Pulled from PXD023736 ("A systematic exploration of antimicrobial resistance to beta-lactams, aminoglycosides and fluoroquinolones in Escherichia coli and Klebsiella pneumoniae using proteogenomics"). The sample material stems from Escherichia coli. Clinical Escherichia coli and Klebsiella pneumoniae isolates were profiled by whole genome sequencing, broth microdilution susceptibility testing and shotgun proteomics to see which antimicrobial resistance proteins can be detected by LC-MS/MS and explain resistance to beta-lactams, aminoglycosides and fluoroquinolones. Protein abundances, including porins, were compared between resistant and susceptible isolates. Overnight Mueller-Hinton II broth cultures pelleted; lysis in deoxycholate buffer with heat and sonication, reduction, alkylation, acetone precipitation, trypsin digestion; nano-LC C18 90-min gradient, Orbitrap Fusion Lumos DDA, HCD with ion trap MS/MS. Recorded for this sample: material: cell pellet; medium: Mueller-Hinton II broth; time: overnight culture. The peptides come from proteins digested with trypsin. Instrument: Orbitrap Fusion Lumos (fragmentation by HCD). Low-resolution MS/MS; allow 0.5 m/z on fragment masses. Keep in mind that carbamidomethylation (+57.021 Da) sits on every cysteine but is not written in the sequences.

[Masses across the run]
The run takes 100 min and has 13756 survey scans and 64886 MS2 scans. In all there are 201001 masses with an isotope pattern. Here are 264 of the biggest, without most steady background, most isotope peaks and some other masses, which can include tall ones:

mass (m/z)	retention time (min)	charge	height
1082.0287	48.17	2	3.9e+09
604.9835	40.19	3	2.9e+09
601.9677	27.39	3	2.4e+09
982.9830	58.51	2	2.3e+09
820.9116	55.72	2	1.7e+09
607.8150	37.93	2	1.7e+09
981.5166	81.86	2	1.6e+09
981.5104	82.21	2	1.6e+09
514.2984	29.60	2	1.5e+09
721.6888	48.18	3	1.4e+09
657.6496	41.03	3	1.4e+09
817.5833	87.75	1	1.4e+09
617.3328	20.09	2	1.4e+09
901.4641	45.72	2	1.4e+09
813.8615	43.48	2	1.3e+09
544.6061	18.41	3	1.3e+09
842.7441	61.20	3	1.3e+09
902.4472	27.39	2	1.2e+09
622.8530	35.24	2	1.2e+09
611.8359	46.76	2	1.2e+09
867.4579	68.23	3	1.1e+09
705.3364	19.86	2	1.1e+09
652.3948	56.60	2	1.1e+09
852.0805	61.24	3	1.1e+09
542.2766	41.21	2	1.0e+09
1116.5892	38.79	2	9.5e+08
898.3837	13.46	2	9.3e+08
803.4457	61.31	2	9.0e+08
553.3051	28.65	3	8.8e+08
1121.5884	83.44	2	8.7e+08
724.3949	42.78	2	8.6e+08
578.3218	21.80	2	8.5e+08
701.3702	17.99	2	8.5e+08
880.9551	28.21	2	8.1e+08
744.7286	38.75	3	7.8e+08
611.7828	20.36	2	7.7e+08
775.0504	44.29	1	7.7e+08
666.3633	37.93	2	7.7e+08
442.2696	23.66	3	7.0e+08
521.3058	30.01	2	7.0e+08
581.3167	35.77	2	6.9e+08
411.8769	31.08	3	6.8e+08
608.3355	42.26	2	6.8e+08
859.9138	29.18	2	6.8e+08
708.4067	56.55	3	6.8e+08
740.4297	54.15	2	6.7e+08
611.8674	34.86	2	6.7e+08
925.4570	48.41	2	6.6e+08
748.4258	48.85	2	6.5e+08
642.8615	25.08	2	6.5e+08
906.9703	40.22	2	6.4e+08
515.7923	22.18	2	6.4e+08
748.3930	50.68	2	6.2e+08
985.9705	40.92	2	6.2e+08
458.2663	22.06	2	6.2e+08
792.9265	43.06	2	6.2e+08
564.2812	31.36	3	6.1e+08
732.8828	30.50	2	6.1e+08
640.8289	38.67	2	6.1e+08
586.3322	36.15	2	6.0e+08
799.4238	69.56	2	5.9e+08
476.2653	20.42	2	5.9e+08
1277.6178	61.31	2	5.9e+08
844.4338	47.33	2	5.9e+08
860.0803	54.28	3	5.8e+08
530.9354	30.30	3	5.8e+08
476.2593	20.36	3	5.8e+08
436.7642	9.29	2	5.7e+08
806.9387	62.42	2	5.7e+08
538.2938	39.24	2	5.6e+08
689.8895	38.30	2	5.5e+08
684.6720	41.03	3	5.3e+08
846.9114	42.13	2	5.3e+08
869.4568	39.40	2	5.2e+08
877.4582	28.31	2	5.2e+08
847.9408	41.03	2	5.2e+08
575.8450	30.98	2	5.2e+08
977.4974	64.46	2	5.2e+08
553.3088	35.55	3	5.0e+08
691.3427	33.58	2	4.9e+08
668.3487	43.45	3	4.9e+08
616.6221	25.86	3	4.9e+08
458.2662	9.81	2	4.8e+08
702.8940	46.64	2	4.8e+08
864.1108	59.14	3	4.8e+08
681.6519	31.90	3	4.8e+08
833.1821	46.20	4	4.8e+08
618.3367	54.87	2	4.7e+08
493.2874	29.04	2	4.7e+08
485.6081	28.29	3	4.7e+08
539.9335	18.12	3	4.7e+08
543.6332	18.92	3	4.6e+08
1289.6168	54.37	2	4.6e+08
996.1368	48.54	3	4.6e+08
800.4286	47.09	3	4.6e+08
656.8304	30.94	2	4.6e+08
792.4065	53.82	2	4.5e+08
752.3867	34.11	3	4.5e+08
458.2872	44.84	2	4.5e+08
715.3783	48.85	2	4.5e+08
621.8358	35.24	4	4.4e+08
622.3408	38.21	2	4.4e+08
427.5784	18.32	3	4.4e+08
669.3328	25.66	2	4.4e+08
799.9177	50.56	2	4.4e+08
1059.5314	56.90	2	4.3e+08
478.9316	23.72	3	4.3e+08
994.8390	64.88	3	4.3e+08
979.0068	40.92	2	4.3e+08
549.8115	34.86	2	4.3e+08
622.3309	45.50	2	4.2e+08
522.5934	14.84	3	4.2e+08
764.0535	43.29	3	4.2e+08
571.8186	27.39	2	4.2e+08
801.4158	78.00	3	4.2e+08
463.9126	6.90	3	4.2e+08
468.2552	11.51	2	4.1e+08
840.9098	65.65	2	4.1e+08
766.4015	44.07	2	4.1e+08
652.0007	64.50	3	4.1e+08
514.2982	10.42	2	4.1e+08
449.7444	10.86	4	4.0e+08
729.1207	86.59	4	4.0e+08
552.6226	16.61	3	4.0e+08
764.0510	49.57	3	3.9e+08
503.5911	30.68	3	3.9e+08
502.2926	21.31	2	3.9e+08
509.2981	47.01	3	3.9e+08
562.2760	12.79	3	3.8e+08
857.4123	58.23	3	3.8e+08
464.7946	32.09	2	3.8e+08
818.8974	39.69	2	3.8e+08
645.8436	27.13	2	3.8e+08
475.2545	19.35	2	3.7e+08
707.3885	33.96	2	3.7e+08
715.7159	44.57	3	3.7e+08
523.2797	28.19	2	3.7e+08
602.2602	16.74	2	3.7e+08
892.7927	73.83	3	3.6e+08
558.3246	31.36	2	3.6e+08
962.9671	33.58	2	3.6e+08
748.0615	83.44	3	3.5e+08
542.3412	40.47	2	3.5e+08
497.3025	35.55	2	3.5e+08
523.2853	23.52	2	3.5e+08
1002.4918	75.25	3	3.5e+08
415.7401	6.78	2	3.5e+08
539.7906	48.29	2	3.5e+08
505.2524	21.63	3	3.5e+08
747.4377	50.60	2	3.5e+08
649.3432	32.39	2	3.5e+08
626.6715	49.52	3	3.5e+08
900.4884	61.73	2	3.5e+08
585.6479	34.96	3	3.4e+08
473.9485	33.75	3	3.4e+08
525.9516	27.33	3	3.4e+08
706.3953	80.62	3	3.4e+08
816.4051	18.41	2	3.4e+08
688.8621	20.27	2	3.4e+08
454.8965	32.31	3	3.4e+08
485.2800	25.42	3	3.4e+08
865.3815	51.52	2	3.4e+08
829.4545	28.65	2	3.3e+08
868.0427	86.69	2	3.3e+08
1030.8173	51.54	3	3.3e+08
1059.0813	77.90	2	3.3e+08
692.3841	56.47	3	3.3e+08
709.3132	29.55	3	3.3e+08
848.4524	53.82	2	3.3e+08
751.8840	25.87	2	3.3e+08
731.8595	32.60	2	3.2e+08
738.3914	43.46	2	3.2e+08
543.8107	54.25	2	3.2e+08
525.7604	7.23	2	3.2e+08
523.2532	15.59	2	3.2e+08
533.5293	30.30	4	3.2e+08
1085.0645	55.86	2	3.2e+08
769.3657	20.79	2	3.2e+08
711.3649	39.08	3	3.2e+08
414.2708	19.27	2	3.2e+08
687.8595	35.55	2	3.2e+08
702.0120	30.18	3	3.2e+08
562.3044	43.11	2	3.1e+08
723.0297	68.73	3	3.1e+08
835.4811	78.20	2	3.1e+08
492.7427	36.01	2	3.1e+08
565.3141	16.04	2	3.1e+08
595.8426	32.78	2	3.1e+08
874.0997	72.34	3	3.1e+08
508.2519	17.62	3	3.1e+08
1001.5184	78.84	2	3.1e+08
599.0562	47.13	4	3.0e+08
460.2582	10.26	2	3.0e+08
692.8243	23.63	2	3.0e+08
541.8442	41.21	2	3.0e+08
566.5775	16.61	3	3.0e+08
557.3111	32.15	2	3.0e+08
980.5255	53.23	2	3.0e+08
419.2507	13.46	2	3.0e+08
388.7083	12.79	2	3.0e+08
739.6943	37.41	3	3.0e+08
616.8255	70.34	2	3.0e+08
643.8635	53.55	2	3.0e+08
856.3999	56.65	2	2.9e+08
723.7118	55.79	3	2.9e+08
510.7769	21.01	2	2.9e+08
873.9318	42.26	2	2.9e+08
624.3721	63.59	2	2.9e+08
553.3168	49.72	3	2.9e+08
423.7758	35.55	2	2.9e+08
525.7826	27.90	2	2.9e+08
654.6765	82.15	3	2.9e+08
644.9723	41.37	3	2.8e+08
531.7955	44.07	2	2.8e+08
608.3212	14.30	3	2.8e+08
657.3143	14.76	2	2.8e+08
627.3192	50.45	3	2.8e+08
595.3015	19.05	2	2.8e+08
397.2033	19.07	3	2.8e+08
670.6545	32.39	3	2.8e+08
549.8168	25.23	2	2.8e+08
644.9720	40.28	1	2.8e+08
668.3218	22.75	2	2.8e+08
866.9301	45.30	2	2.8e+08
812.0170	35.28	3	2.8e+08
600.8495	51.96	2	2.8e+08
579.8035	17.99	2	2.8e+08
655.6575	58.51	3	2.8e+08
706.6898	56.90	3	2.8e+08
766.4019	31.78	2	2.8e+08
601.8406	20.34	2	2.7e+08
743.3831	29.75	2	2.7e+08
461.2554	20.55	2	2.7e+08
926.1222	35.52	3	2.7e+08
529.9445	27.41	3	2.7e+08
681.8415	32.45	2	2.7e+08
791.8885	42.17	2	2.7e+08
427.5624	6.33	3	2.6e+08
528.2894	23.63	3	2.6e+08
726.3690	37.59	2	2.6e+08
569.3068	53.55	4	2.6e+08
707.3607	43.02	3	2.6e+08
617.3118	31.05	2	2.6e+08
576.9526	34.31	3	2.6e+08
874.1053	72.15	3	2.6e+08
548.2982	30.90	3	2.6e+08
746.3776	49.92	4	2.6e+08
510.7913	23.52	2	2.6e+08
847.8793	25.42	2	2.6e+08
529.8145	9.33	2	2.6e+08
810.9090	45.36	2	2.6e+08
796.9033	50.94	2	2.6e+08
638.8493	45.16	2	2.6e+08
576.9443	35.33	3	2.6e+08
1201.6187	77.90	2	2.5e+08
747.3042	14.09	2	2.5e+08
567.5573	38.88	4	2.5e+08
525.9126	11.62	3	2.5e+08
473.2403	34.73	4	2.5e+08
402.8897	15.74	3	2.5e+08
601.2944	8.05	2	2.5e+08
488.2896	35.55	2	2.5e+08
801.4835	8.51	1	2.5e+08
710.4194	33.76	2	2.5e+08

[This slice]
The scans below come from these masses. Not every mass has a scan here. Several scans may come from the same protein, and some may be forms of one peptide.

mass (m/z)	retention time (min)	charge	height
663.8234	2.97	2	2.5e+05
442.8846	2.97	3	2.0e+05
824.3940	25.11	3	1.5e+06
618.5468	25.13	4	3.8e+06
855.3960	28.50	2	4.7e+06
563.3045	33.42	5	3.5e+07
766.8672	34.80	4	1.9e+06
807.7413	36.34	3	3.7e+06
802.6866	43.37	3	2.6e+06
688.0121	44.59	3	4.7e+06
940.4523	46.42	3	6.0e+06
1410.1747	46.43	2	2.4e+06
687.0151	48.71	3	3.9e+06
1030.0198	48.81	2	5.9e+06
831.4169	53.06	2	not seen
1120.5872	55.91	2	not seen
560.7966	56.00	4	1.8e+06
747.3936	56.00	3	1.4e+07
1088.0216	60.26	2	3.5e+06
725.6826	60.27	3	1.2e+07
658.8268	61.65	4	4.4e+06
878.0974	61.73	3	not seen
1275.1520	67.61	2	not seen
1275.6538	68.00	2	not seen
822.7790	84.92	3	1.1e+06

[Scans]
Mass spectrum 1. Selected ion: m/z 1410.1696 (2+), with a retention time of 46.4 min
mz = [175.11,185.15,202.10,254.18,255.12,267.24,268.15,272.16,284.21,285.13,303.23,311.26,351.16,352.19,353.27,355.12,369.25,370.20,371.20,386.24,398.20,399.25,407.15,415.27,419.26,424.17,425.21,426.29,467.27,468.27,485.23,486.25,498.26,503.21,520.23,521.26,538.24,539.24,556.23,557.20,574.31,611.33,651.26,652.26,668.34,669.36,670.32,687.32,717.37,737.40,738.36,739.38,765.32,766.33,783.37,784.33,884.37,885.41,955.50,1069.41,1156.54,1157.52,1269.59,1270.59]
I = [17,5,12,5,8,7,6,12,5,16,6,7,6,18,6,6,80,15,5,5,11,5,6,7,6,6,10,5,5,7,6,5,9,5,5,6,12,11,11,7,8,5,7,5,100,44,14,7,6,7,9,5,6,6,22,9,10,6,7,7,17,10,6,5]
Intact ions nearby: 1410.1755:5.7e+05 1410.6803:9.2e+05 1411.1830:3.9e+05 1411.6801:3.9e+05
Top hit: NSTLSALM[Oxidation]PSETSSQISNATN[Deamidated]GIEPPR (prob. 0.98)
Labelled peaks: 668.34 (y6), 369.25 (y3), 669.36 (y6 13C), 783.37 (y7), 352.19 (y3-17), 175.11 (y1), 1156.54 (y11), 285.13 (b3-18), 370.20 (y3 13C), 202.10 (b2), 272.16 (y2), 398.20 (b4-18), 556.23 (b6-18), 884.37 (y8), 1157.52 (y11 13C), 498.26 (y4), 784.33 (y7 13C), 574.31 (b6), 255.12 (y2-17), 651.26 (y6-17), 955.50 (y9), 687.32 (b7), 1069.41 (y10), 765.32 (y7-18), 885.41 (y8 13C), 351.16 (y3-18), 1269.59 (y12), 353.27 (y3-17 13C), 303.23 (b3), 485.23 (b5-18), 1270.59 (y12 13C), 254.18 (y2-18), 503.21 (b5), 611.33 (y5), 185.15 (b2-17)

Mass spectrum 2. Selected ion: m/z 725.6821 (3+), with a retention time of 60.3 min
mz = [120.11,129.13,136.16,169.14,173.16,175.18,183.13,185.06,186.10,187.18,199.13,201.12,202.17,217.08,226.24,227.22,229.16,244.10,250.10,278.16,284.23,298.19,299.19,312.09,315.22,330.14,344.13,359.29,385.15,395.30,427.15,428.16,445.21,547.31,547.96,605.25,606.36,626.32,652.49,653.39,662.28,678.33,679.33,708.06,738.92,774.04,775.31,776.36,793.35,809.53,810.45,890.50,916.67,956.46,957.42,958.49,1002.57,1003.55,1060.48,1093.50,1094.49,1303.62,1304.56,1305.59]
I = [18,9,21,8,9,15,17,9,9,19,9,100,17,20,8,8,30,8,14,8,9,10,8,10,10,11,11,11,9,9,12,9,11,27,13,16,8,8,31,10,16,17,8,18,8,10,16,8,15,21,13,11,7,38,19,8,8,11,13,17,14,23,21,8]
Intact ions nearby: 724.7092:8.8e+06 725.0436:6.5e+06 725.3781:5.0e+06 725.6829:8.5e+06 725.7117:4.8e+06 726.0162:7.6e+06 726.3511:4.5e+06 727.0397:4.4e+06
Top hit: DLDTIANEPLHYDW[Trp->Kynurenin]EALR (prob. 0.85)
Labelled peaks: 201.12 (a2), 956.46 (y7), 652.49 (y10^2+), 229.16 (b2), 547.31 (y8^2+), 1303.62 (y10), 136.16 (imm Y), 1304.56 (y10 13C), 809.53 (y13^2+), 957.42 (y7 13C), 1093.50 (y8), 678.33 (y5), 175.18 (y1), 793.35 (y6), 1094.49 (y8 13C), 427.15 (b4-18), 445.21 (b4), 344.13 (b3), 359.29 (y3), 774.04 (y12^2+), 679.33 (y5 13C), 916.67 (y15^2+)

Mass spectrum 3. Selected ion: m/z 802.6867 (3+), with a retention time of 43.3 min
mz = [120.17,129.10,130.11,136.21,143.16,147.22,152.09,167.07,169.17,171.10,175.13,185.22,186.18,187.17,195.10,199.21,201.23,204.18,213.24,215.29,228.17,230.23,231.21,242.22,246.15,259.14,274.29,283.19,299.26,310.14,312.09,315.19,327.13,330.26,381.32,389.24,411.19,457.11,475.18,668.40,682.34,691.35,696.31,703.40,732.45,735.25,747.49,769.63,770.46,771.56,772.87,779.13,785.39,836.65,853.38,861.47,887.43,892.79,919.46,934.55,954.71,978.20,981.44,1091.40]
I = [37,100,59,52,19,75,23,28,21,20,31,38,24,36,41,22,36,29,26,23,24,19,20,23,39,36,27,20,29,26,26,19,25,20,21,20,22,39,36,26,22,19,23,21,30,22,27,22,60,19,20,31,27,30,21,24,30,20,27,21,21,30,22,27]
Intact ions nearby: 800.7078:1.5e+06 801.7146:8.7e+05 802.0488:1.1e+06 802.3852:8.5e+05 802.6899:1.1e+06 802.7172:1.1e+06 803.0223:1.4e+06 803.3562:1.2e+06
Top hit: [Gln->pyro-Glu]-QM[Oxidation]DTFIDHDRDM[Oxidation]TFSYAAVK (prob. 0.90)
Labelled peaks: 129.10 (y1-18), 147.22 (y1), 136.21 (imm Y), 246.15 (y2), 457.11 (b4-18), 120.17 (imm F), 475.18 (b4), 259.14 (b2), 779.13 (y13^2+), 836.65 (y14^2+), 299.26 (y3-18), 785.39 (y7), 919.46 (b15-18^2+), 228.17 (y2-18), 735.25 (b6), 231.21 (a2)

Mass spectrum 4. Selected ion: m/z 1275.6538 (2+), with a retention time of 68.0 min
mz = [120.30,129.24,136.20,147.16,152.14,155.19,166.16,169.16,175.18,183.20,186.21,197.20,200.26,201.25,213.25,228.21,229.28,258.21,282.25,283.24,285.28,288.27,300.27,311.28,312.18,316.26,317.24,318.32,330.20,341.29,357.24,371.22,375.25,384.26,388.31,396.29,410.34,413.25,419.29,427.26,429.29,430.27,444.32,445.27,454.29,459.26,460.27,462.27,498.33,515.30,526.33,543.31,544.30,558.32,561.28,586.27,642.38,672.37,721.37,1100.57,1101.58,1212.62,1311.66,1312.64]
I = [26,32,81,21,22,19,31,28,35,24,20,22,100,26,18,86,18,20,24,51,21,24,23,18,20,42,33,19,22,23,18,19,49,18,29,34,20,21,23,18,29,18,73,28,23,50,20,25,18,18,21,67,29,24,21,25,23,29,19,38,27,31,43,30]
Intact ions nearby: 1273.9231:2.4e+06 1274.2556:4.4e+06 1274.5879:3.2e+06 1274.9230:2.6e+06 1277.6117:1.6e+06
Top hit: NIFSVIYDGTQPNPTTENVAAGLK isolated at M+1 (prob. 0.98)
Labelled peaks: 200.26 (a2), 228.21 (b2), 136.20 (imm Y), 444.32 (b4-18), 543.31 (b5-18), 459.26 (y5), 375.25 (b3), 1311.66 (y13), 1100.57 (y11), 317.24 (y3), 1312.64 (y13 13C), 672.37 (y7), 388.31 (y4), 1101.58 (y11 13C), 462.27 (b4), 558.32 (y6), 300.27 (y3-17), 147.16 (y1), 561.28 (b5), 460.27 (y5 13C), 371.22 (y4-17), 357.24 (b3-18)

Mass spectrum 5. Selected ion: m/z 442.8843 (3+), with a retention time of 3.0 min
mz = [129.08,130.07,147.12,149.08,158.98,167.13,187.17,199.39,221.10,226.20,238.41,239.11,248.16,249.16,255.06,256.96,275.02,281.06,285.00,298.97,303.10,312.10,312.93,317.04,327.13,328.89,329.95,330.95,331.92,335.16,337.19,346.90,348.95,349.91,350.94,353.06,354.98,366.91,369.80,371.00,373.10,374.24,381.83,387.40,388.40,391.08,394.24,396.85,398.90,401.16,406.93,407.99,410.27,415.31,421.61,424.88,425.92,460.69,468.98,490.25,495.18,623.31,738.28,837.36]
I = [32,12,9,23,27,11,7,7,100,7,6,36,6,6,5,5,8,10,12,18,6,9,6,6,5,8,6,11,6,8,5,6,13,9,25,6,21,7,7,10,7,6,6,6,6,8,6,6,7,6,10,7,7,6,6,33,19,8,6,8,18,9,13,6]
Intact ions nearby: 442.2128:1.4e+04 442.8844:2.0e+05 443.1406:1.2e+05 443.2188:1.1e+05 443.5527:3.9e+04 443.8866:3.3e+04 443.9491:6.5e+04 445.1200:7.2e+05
Top hit: M[Oxidation]KDVVDKCSTK (prob. 0.99)
Labelled peaks: 129.08 (y1-18), 495.18 (y4), 738.28 (y6), 623.31 (y5), 312.10 (y5^2+), 147.12 (y1), 335.16 (y3), 391.08 (b3), 490.25 (b4), 373.10 (b3-18), 369.80 (y6^2+), 837.36 (y7)

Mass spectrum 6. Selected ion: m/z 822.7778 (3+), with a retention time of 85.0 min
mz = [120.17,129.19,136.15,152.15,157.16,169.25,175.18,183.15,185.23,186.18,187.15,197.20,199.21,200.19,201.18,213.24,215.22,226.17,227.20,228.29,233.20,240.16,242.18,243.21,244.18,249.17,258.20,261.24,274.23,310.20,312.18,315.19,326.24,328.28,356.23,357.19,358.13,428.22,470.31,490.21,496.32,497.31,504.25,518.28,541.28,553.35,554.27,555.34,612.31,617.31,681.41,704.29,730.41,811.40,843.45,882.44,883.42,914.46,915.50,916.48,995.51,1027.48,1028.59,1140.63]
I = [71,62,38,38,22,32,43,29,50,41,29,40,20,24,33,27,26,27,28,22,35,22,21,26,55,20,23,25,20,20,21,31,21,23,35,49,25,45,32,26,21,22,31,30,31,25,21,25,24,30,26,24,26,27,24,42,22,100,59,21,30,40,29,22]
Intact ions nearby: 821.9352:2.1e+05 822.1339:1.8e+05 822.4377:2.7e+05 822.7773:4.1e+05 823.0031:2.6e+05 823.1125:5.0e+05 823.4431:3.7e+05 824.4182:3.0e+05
Top hit: unknown

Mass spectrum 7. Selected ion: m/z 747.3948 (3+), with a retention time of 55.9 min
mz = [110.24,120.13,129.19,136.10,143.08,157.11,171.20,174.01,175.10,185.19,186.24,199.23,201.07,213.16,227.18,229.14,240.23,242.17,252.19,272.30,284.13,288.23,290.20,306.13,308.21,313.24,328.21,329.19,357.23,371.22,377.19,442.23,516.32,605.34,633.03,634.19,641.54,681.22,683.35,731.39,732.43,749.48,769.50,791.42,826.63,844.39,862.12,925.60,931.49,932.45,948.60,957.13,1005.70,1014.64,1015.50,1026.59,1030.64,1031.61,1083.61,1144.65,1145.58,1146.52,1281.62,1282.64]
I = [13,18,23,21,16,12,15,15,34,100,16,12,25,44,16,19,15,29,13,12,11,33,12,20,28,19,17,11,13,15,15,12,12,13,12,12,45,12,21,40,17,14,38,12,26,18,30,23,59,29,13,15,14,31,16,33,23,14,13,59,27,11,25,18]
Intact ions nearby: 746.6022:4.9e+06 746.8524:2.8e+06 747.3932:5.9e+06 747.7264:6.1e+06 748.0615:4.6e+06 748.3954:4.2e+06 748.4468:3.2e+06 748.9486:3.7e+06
Top hit: VLDW[Trp->Kynurenin]AAEGLHNVSISQVELR (prob. 0.90)
Labelled peaks: 185.19 (a2), 1144.65 (y10), 931.49 (y8), 641.54 (y11^2+), 213.16 (b2), 731.39 (y6), 175.10 (y1), 288.23 (y2), 1014.64 (y18^2+), 862.12 (y16^2+), 932.45 (y8 13C), 1145.58 (y10 13C), 826.63 (y15^2+), 1281.62 (y11), 1030.64 (y9), 1282.64 (y11 13C), 844.39 (y7), 328.21 (b3), 732.43 (y6 13C), 957.13 (y17^2+), 1031.61 (y9 13C), 157.11 (y1-18), 516.32 (y4)

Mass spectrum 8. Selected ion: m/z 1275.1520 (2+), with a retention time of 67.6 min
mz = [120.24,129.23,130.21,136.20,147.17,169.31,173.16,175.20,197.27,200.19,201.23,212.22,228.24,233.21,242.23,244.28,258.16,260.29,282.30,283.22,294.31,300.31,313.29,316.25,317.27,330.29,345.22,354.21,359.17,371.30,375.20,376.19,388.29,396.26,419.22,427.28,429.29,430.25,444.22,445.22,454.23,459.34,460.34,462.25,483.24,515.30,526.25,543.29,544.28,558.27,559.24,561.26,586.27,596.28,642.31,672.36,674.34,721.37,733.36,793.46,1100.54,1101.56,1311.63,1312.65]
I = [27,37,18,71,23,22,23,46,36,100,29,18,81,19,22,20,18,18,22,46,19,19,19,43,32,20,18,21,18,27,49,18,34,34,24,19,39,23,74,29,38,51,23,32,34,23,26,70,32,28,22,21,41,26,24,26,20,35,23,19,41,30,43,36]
Top hit: NIFSVIYDGTQPNPTTENVAAGLK (prob. 0.99)
Labelled peaks: 200.19 (a2), 228.24 (b2), 444.22 (b4-18), 136.20 (imm Y), 543.29 (b5-18), 459.34 (y5), 375.20 (b3), 1311.63 (y13), 1100.54 (y11), 1312.65 (y13 13C), 388.29 (y4), 462.25 (b4), 544.28 (b5-18 13C), 317.27 (y3), 1101.56 (y11 13C), 558.27 (y6), 371.30 (y4-17), 120.24 (imm F), 672.36 (y7), 147.17 (y1), 242.23 (y2-18), 561.26 (b5), 674.34 (b6), 300.31 (y3-17), 260.29 (y2), 376.19 (b3 13C)

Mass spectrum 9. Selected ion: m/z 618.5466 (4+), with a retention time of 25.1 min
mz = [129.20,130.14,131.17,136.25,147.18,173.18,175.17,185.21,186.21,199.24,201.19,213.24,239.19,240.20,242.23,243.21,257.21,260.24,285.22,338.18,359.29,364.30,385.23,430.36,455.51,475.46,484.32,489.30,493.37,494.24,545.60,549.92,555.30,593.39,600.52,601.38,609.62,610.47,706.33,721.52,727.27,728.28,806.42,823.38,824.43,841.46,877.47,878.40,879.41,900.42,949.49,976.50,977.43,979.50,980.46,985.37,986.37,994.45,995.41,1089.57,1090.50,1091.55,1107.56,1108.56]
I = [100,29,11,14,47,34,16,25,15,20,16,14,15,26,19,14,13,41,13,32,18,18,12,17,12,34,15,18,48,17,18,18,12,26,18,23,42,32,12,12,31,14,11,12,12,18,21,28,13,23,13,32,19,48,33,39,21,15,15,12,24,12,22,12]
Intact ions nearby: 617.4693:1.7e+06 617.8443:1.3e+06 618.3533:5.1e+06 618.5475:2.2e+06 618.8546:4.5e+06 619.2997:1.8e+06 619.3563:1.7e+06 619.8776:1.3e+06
Top hit: LLKENNCDSVISLGGGSPHDCAK (prob. 0.90)
Labelled peaks: 129.20 (y1-18), 493.37 (y4 or y10^2+), 147.18 (y1), 985.37 (y10), 338.18 (b3-17), 727.27 (y6), 593.39 (y12^2+), 986.37 (y10 13C), 199.24 (a2), 364.30 (y6^2+), 549.92 (y11^2+), 201.19 (y2-17), 994.45 (y19^2+), 484.32 (b4), 728.28 (y6 13C)

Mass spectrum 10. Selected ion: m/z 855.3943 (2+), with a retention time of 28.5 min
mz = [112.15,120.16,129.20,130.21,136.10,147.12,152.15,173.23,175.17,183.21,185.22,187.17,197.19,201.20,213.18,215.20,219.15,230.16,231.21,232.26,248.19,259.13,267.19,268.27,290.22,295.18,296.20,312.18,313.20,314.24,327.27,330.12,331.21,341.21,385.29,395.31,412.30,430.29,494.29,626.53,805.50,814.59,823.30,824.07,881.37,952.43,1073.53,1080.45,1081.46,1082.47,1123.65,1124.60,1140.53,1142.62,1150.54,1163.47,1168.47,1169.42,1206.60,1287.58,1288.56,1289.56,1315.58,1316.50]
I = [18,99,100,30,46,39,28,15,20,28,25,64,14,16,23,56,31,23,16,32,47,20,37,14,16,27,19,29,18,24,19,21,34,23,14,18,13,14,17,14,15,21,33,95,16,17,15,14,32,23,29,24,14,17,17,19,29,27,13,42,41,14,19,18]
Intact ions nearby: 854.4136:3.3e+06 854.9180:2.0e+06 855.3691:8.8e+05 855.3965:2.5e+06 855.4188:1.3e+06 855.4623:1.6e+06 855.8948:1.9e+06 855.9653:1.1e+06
Top hit: FFATREEAESFM[Oxidation]TK (prob. 0.99)
Labelled peaks: 129.20 (y1-18), 248.19 (y2), 147.12 (y1), 267.19 (a2), 1081.46 (b9), 1168.47 (b10), 295.18 (b2), 230.16 (y2-18), 1082.47 (b9 13C), 1315.58 (b11), 395.31 (y3), 1316.50 (b11 13C), 1150.54 (b10-18), 952.43 (b8), 881.37 (b7), 1140.53 (a10)

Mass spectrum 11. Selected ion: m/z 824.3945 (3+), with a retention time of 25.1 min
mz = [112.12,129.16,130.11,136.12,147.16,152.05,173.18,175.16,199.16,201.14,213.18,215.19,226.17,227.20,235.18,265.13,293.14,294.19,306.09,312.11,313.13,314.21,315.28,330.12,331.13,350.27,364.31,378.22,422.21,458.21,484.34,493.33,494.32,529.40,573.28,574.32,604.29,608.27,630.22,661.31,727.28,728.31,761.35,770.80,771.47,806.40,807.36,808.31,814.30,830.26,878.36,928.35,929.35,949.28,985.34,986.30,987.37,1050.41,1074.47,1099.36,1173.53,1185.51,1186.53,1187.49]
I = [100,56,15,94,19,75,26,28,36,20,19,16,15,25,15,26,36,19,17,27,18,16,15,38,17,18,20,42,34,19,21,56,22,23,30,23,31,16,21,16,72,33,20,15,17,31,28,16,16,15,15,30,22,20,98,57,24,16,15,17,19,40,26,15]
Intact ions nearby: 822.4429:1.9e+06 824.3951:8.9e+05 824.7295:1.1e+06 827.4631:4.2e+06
Same neutral mass as scan 9, in a different charge state and at about the same time. The peaks in common include scan 9's b4, y1, y6, y6^2+ and y10.
Top hit: LLKENNCDSVISLGGGSPHDCAK (prob. 0.99)
Labelled peaks: 985.34 (y10), 727.28 (y6), 986.30 (y10 13C), 129.16 (y1-18), 493.33 (y4 or y10^2+), 378.22 (y3), 1185.51 (y12), 199.16 (a2), 728.31 (y6 13C), 928.35 (y9), 1186.53 (y12 13C), 227.20 (b2), 929.35 (y9 13C), 484.34 (b4), 630.22 (y5), 364.31 (y6^2+), 201.14 (y2-17), 147.16 (y1), 1173.53 (b10), 814.30 (y7), 1074.47 (b9)

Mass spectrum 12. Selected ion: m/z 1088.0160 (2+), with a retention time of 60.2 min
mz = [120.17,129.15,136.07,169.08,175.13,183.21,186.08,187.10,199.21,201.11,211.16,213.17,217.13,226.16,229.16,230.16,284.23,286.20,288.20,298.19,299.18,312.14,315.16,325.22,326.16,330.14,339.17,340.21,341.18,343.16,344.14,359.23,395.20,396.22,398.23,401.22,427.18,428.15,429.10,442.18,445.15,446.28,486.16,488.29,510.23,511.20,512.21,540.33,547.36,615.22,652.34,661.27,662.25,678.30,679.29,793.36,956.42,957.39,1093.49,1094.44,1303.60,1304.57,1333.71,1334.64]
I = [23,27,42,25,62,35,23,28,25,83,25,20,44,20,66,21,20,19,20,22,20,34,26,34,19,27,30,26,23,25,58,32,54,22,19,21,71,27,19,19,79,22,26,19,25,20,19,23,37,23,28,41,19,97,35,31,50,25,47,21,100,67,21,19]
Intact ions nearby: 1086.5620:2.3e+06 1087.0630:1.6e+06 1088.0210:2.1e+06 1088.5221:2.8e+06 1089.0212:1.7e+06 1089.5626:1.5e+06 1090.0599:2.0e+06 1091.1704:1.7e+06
The same neutral mass as scan 2, at another charge and at about the same time. The peaks in common include that scan's y1, y3, y5, y6, y7, y8, y10 and y10^2+.
Top hit: DLDTIANEPLHYDW[Trp->Kynurenin]EALR (prob. 0.90)
Labelled peaks: 1303.60 (y10), 678.30 (y5), 201.11 (a2), 445.15 (b4), 427.18 (b4-18), 1304.57 (y10 13C), 229.16 (b2), 175.13 (y1), 344.14 (b3), 956.42 (y7), 1093.49 (y8), 136.07 (imm Y), 661.27 (y5-17), 679.29 (y5 13C), 359.23 (y3), 793.36 (y6), 652.34 (y10^2+), 428.15 (b4-18 13C), 957.39 (y7 13C), 211.16 (b2-18), 540.33 (b5-18), 446.28 (b4 13C), 1094.44 (y8 13C), 288.20 (y2), 662.25 (y5-17 13C), 488.29 (y4)

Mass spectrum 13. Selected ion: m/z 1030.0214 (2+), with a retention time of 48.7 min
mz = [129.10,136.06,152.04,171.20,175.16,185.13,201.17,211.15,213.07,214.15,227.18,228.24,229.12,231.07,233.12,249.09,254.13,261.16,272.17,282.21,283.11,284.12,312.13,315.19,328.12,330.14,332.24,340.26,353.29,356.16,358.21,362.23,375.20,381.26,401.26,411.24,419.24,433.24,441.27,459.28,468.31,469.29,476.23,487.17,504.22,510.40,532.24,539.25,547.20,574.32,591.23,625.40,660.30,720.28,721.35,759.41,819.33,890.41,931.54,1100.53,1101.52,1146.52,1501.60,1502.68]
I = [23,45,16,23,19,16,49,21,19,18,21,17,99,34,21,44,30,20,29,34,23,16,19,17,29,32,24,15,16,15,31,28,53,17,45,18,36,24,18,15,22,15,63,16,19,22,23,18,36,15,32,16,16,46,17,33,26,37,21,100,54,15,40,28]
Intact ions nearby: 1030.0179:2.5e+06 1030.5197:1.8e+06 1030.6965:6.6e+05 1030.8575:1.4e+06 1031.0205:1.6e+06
Top hit: AVTM[Oxidation]IAENLPLAVEDGSNAK (prob. 0.98)
Labelled peaks: 1100.53 (y11), 476.23 (y5), 1101.52 (y11 13C), 720.28 (y7), 890.41 (y9), 419.24 (y4), 591.23 (y6), 254.13 (b3-18), 272.17 (b3), 819.33 (y8), 332.24 (y3), 129.10 (y1-18), 171.20 (b2), 532.24 (b5), 931.54 (a9), 504.22 (a5), 721.35 (y7 13C), 315.19 (y3-17), 574.32 (y6-17), 459.28 (y5-17)

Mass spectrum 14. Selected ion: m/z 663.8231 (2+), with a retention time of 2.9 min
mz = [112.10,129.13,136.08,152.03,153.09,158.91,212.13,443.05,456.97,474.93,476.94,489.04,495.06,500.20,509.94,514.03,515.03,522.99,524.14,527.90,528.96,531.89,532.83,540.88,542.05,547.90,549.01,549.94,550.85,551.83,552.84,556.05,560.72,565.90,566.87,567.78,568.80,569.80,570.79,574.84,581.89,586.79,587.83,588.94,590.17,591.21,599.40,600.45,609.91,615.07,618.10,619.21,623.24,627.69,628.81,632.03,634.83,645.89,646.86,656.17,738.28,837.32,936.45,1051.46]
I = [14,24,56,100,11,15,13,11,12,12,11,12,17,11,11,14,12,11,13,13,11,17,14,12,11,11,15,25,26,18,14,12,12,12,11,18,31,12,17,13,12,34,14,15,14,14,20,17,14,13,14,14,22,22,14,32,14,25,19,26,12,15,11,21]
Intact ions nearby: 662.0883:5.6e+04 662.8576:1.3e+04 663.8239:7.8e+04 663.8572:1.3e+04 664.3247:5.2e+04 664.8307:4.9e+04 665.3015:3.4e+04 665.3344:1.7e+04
Same neutral mass as scan 5, at another charge and at about the same time. Shared peaks include scan 5's y4, y5, y6 and y7.
Top hit: M[Oxidation]KDVVDKCSTK (prob. 0.90)
Labelled peaks: 623.24 (y5), 1051.46 (y9), 495.06 (y4), 837.32 (y7), 738.28 (y6), 936.45 (y8)

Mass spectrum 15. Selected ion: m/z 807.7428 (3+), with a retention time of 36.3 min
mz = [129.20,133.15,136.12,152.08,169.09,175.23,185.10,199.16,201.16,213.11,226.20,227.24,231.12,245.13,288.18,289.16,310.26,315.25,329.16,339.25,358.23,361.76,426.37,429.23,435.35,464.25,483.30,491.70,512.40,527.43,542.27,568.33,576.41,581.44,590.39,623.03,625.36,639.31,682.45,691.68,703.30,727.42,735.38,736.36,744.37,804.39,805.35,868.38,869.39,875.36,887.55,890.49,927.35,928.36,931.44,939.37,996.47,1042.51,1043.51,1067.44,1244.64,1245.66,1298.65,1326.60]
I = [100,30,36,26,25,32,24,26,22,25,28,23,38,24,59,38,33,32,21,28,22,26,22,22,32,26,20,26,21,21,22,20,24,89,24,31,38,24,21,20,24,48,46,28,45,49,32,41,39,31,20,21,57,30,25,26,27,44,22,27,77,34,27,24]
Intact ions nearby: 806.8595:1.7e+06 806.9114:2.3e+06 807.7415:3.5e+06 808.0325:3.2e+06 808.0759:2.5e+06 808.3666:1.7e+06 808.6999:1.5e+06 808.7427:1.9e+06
Top hit: SAKPQLPM[Oxidation]IAINTTAGTASEM[Oxidation]TR (prob. 0.99)
Labelled peaks: 868.38 (y8), 625.36 (b6), 175.23 (y1), 435.35 (b8^2+), 491.70 (b9^2+), 939.37 (y9), 361.76 (b7^2+), 639.31 (y5), 512.40 (b5), 682.45 (b13-18^2+), 527.43 (b10^2+), 691.68 (b13^2+)

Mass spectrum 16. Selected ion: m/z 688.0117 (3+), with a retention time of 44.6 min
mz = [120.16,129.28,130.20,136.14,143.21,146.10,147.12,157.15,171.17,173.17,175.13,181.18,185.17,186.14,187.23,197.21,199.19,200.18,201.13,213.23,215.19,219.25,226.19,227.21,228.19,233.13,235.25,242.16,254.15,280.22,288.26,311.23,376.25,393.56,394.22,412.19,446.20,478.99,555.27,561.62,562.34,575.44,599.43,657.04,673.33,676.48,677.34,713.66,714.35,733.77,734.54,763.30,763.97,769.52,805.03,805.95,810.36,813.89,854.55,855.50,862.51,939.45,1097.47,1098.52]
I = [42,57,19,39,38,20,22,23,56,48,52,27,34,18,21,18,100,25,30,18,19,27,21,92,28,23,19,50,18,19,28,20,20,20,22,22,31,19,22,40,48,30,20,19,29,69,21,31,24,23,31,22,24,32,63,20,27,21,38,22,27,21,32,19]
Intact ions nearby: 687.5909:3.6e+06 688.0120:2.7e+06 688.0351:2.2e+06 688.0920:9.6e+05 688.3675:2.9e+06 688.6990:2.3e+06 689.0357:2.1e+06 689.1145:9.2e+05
Top hit: GIALVAAN[Deamidated]GGDIRDYEGVDR (prob. 0.90)
Labelled peaks: 676.48 (y12^2+), 805.03 (y15^2+), 171.17 (b2), 175.13 (y1), 242.16 (b3), 136.14 (imm Y), 854.55 (y16^2+), 143.21 (a2), 769.52 (y14^2+), 446.20 (y4), 288.26 (y5^2+), 733.77 (y13^2+), 157.15 (y1-18)

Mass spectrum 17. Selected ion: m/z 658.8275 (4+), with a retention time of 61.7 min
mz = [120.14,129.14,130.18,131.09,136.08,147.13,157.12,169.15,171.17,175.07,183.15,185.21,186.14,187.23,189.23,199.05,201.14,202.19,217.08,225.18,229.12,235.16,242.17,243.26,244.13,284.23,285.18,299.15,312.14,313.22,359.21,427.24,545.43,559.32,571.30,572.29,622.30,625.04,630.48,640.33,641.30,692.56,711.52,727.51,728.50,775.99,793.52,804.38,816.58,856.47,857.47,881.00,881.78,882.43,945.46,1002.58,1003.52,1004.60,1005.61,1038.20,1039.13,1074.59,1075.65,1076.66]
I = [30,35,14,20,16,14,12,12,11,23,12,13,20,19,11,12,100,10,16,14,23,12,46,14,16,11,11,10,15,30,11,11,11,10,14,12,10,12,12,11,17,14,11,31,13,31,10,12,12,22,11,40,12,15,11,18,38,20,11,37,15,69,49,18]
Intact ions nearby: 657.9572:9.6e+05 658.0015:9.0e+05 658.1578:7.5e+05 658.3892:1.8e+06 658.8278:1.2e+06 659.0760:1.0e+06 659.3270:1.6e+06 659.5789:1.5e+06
Top hit: DLDTIANEPLHYDW[Trp->Kynurenin]EALRESIK (prob. 0.35)
Labelled peaks: 201.14 (a2), 242.17 (y2-18), 881.00 (y14^2+), 1038.20 (y17^2+), 129.14 (y1-18), 775.99 (y12^2+), 229.12 (b2), 1002.58 (y16^2+), 136.08 (imm Y), 147.13 (y1), 816.58 (y7), 427.24 (b4-18), 945.46 (y8 or y15^2+)

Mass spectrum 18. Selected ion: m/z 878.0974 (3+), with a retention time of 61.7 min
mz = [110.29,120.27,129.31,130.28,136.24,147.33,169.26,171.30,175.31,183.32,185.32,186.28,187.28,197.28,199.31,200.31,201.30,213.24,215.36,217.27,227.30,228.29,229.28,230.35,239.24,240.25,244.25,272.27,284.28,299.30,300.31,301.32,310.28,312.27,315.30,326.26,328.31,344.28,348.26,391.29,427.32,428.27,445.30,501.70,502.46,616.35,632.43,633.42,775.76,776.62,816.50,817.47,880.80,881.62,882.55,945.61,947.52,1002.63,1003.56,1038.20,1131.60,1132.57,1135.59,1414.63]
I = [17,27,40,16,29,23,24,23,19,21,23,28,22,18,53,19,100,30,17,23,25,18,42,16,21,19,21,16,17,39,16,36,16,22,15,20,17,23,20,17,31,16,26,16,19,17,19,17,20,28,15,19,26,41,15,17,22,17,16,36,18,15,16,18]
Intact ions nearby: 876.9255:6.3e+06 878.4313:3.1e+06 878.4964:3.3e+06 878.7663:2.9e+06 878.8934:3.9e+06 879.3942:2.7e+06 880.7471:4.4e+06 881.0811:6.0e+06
Compared with scan 2, this peptide measures about 457.25 Da heavier. Recurring here: scan 2's b2, b3 and b4. Shifted by that mass, divided by the ion's charge: scan 2's y1 to 632.43 (y5 here), y3 to 816.50 (y7 here), y5 to 1135.59 (y9 here), y12^2+ to 1002.63 (y16^2+ here), y13^2+ to 1038.20 (y17^2+ here).
Top hit: DLDTIANEPLHYDW[Trp->Kynurenin]EALRESIK (prob. 0.80)
Labelled peaks: 201.30 (a2), 229.28 (b2), 129.31 (y1-18), 1038.20 (y17^2+), 427.32 (b4-18), 136.24 (imm Y), 445.30 (b4), 147.33 (y1), 344.28 (b3), 326.26 (b3-18), 632.43 (y5), 110.29 (imm H), 1002.63 (y16^2+), 945.61 (y8 or y15^2+), 1135.59 (y9), 816.50 (y7)

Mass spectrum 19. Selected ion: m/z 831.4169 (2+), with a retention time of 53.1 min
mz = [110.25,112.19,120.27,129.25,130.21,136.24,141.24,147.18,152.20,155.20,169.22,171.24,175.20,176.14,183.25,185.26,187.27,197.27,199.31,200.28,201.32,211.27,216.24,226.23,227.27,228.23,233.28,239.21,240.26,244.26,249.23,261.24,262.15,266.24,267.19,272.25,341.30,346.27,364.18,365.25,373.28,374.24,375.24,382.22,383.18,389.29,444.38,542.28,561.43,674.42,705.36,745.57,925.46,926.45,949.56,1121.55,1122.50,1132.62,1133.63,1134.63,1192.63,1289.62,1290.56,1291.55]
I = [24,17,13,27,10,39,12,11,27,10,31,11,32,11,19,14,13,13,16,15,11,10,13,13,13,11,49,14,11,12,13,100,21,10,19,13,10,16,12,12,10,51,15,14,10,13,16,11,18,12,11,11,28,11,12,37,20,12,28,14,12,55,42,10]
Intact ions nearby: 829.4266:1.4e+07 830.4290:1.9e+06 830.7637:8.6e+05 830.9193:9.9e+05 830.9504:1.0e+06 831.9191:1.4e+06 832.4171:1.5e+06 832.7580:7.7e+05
Top hit: no peptide assigned

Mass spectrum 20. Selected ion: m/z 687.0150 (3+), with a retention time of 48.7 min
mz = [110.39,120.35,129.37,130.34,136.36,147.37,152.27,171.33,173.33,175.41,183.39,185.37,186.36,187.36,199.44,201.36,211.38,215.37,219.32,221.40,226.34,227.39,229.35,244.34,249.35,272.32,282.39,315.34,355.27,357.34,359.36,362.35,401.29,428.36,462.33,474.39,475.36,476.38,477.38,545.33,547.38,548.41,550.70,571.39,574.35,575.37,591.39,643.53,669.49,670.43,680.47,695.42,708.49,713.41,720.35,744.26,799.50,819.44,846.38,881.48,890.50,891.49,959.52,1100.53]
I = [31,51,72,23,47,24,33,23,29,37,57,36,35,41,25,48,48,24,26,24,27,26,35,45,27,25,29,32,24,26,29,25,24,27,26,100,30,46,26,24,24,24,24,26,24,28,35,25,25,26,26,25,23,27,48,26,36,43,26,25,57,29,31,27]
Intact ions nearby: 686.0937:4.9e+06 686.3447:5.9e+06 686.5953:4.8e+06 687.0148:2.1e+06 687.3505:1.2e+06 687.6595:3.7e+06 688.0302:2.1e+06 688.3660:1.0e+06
The same neutral mass as scan 13, at another charge and at about the same time. The peaks in common include scan 13's b3, y5, y6, y7, y8, y9 and y11.
Top hit: AVTM[Oxidation]IAENLPLAVEDGSNAK (prob. 0.99)
Labelled peaks: 890.50 (y9), 720.35 (y7), 476.38 (y5), 244.34 (a3), 819.44 (y8), 591.39 (y6), 959.52 (b9), 891.49 (y9 13C), 575.37 (a6), 1100.53 (y11), 670.43 (b13^2+), 846.38 (b8), 272.32 (b3), 574.35 (y6-17), 550.70 (y11^2+), 401.29 (b4-18 or y4-18)

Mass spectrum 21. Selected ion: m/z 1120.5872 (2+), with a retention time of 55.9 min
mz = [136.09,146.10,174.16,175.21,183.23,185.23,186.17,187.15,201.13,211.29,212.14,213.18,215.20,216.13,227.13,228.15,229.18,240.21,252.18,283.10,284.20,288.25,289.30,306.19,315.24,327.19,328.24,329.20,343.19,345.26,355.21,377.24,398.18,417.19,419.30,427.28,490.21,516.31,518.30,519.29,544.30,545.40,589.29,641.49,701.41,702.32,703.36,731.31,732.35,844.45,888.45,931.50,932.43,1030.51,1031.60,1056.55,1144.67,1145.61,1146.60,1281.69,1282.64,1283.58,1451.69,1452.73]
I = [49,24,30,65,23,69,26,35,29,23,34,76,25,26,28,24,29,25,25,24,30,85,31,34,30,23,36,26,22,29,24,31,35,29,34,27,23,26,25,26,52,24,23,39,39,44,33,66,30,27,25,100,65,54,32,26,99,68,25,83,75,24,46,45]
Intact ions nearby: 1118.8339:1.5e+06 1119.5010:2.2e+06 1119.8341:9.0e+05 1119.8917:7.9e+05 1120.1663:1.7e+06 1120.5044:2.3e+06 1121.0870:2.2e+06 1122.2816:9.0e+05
Same neutral mass as scan 7, at another charge and at about the same time. Shared peaks include that scan's y4, y6, y7, y8, y9, y10, y11 and y11^2+.
Top hit: VLDW[Trp->Kynurenin]AAEGLHNVSISQVELR (prob. 0.90)
Labelled peaks: 931.50 (y8), 1144.67 (y10), 288.25 (y2), 1281.69 (y11), 213.18 (b2), 1282.64 (y11 13C), 185.23 (a2), 1145.61 (y10 13C), 731.31 (y6), 932.43 (y8 13C), 175.21 (y1), 1030.51 (y9), 1451.69 (y13), 1452.73 (y13 13C), 641.49 (y11^2+), 328.24 (b3), 1031.60 (y9 13C), 732.35 (y6 13C), 417.19 (y3), 844.45 (y7), 516.31 (y4), 518.30 (b4), 490.21 (a4), 589.29 (b5)

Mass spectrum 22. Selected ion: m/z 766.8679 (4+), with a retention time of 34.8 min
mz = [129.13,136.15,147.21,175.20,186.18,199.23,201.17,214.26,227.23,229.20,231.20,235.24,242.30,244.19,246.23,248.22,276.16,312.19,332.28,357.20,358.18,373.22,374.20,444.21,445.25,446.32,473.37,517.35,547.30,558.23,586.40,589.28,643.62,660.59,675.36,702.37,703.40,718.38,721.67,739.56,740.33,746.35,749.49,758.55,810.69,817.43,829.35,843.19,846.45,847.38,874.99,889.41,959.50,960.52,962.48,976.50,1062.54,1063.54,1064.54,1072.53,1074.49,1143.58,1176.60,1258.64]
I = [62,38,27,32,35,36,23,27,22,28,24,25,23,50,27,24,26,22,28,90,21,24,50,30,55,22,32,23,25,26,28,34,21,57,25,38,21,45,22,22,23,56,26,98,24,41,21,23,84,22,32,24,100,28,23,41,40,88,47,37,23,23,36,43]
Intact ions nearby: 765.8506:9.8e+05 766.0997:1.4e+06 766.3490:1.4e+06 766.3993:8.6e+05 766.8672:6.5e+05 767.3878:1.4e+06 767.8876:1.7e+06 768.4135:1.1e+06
Top hit: LRDCAAAM[Oxidation]GVNVTGKNDAEGAEACINAIR isolated at M+1 (prob. 0.55); else LRDCAAAM[Oxidation]GVN[Deamidated]VTGKNDAEGAEACINAIR (prob. 0.30)
Labelled peaks for the leading candidate: 758.55 (b7), 357.20 (a3), 746.35 (y6), 817.43 (y7), 473.37 (y4), 175.20 (y1), 586.40 (y5), 242.30 (a2), 517.35 (a4), 1074.49 (y10), 962.48 (b9), 740.33 (b7-18)

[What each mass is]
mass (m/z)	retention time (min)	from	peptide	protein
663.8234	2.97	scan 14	M[Oxidation]KDVVDKCSTK	yiiS
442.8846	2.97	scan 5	M[Oxidation]KDVVDKCSTK	yiiS
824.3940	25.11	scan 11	LLKENNCDSVISLGGGSPHDCAK	yiaY
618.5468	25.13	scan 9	LLKENNCDSVISLGGGSPHDCAK	yiaY
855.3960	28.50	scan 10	FFATREEAESFM[Oxidation]TK	yiiS
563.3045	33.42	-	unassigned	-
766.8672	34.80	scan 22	LRDCAAAM[Oxidation]GVNVTGKNDAEGAEACINAIR isolated at M+1 (uncertain)	yiaY
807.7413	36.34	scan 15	SAKPQLPM[Oxidation]IAINTTAGTASEM[Oxidation]TR	yiaY
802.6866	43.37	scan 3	[Gln->pyro-Glu]-QM[Oxidation]DTFIDHDRDM[Oxidation]TFSYAAVK	nrdA
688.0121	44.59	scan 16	GIALVAAN[Deamidated]GGDIRDYEGVDR	yiaY
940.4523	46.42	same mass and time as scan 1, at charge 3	NSTLSALM[Oxidation]PSETSSQISNATN[Deamidated]GIEPPR	nrdA
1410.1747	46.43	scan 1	NSTLSALM[Oxidation]PSETSSQISNATN[Deamidated]GIEPPR	nrdA
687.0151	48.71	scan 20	AVTM[Oxidation]IAENLPLAVEDGSNAK	yiaY
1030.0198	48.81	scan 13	AVTM[Oxidation]IAENLPLAVEDGSNAK	yiaY
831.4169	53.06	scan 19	unassigned	-
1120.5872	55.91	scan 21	VLDW[Trp->Kynurenin]AAEGLHNVSISQVELR	nrdA
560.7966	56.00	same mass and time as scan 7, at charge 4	VLDW[Trp->Kynurenin]AAEGLHNVSISQVELR	nrdA
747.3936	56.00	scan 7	VLDW[Trp->Kynurenin]AAEGLHNVSISQVELR	nrdA
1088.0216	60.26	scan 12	DLDTIANEPLHYDW[Trp->Kynurenin]EALR	nrdA
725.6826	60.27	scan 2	DLDTIANEPLHYDW[Trp->Kynurenin]EALR	nrdA
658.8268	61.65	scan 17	DLDTIANEPLHYDW[Trp->Kynurenin]EALRESIK (only a guess)	nrdA, if the peptide is right
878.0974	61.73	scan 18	DLDTIANEPLHYDW[Trp->Kynurenin]EALRESIK (uncertain)	nrdA, if the peptide is right
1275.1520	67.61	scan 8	NIFSVIYDGTQPNPTTENVAAGLK	yiaY
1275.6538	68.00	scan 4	NIFSVIYDGTQPNPTTENVAAGLK isolated at M+1	yiaY
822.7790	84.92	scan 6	unassigned	-

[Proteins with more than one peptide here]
- Scans 1, 2, 3, 7, 12 and 21: 4 peptides of Ribonucleoside-diphosphate reductase 1 subunit alpha (nrdA, P00452). These scans cover residues 25-44, 130-149, 586-603 and 613-639 of its 761 residues. Scans 17 and 18 may belong here too.
- Scans 4, 8, 9, 11, 13, 15, 16, 20 and 22: 6 peptides of Probable alcohol dehydrogenase (yiaY, P37686). These scans cover residues 59-148, 219-238 and 300-328 of its 383 residues.
- Scans 5, 10 and 14: 2 peptides of DUF406 domain-containing protein (yiiS, A0A9Q6ZAS1). These scans cover residues 1-11 and 33-46 of its 99 residues.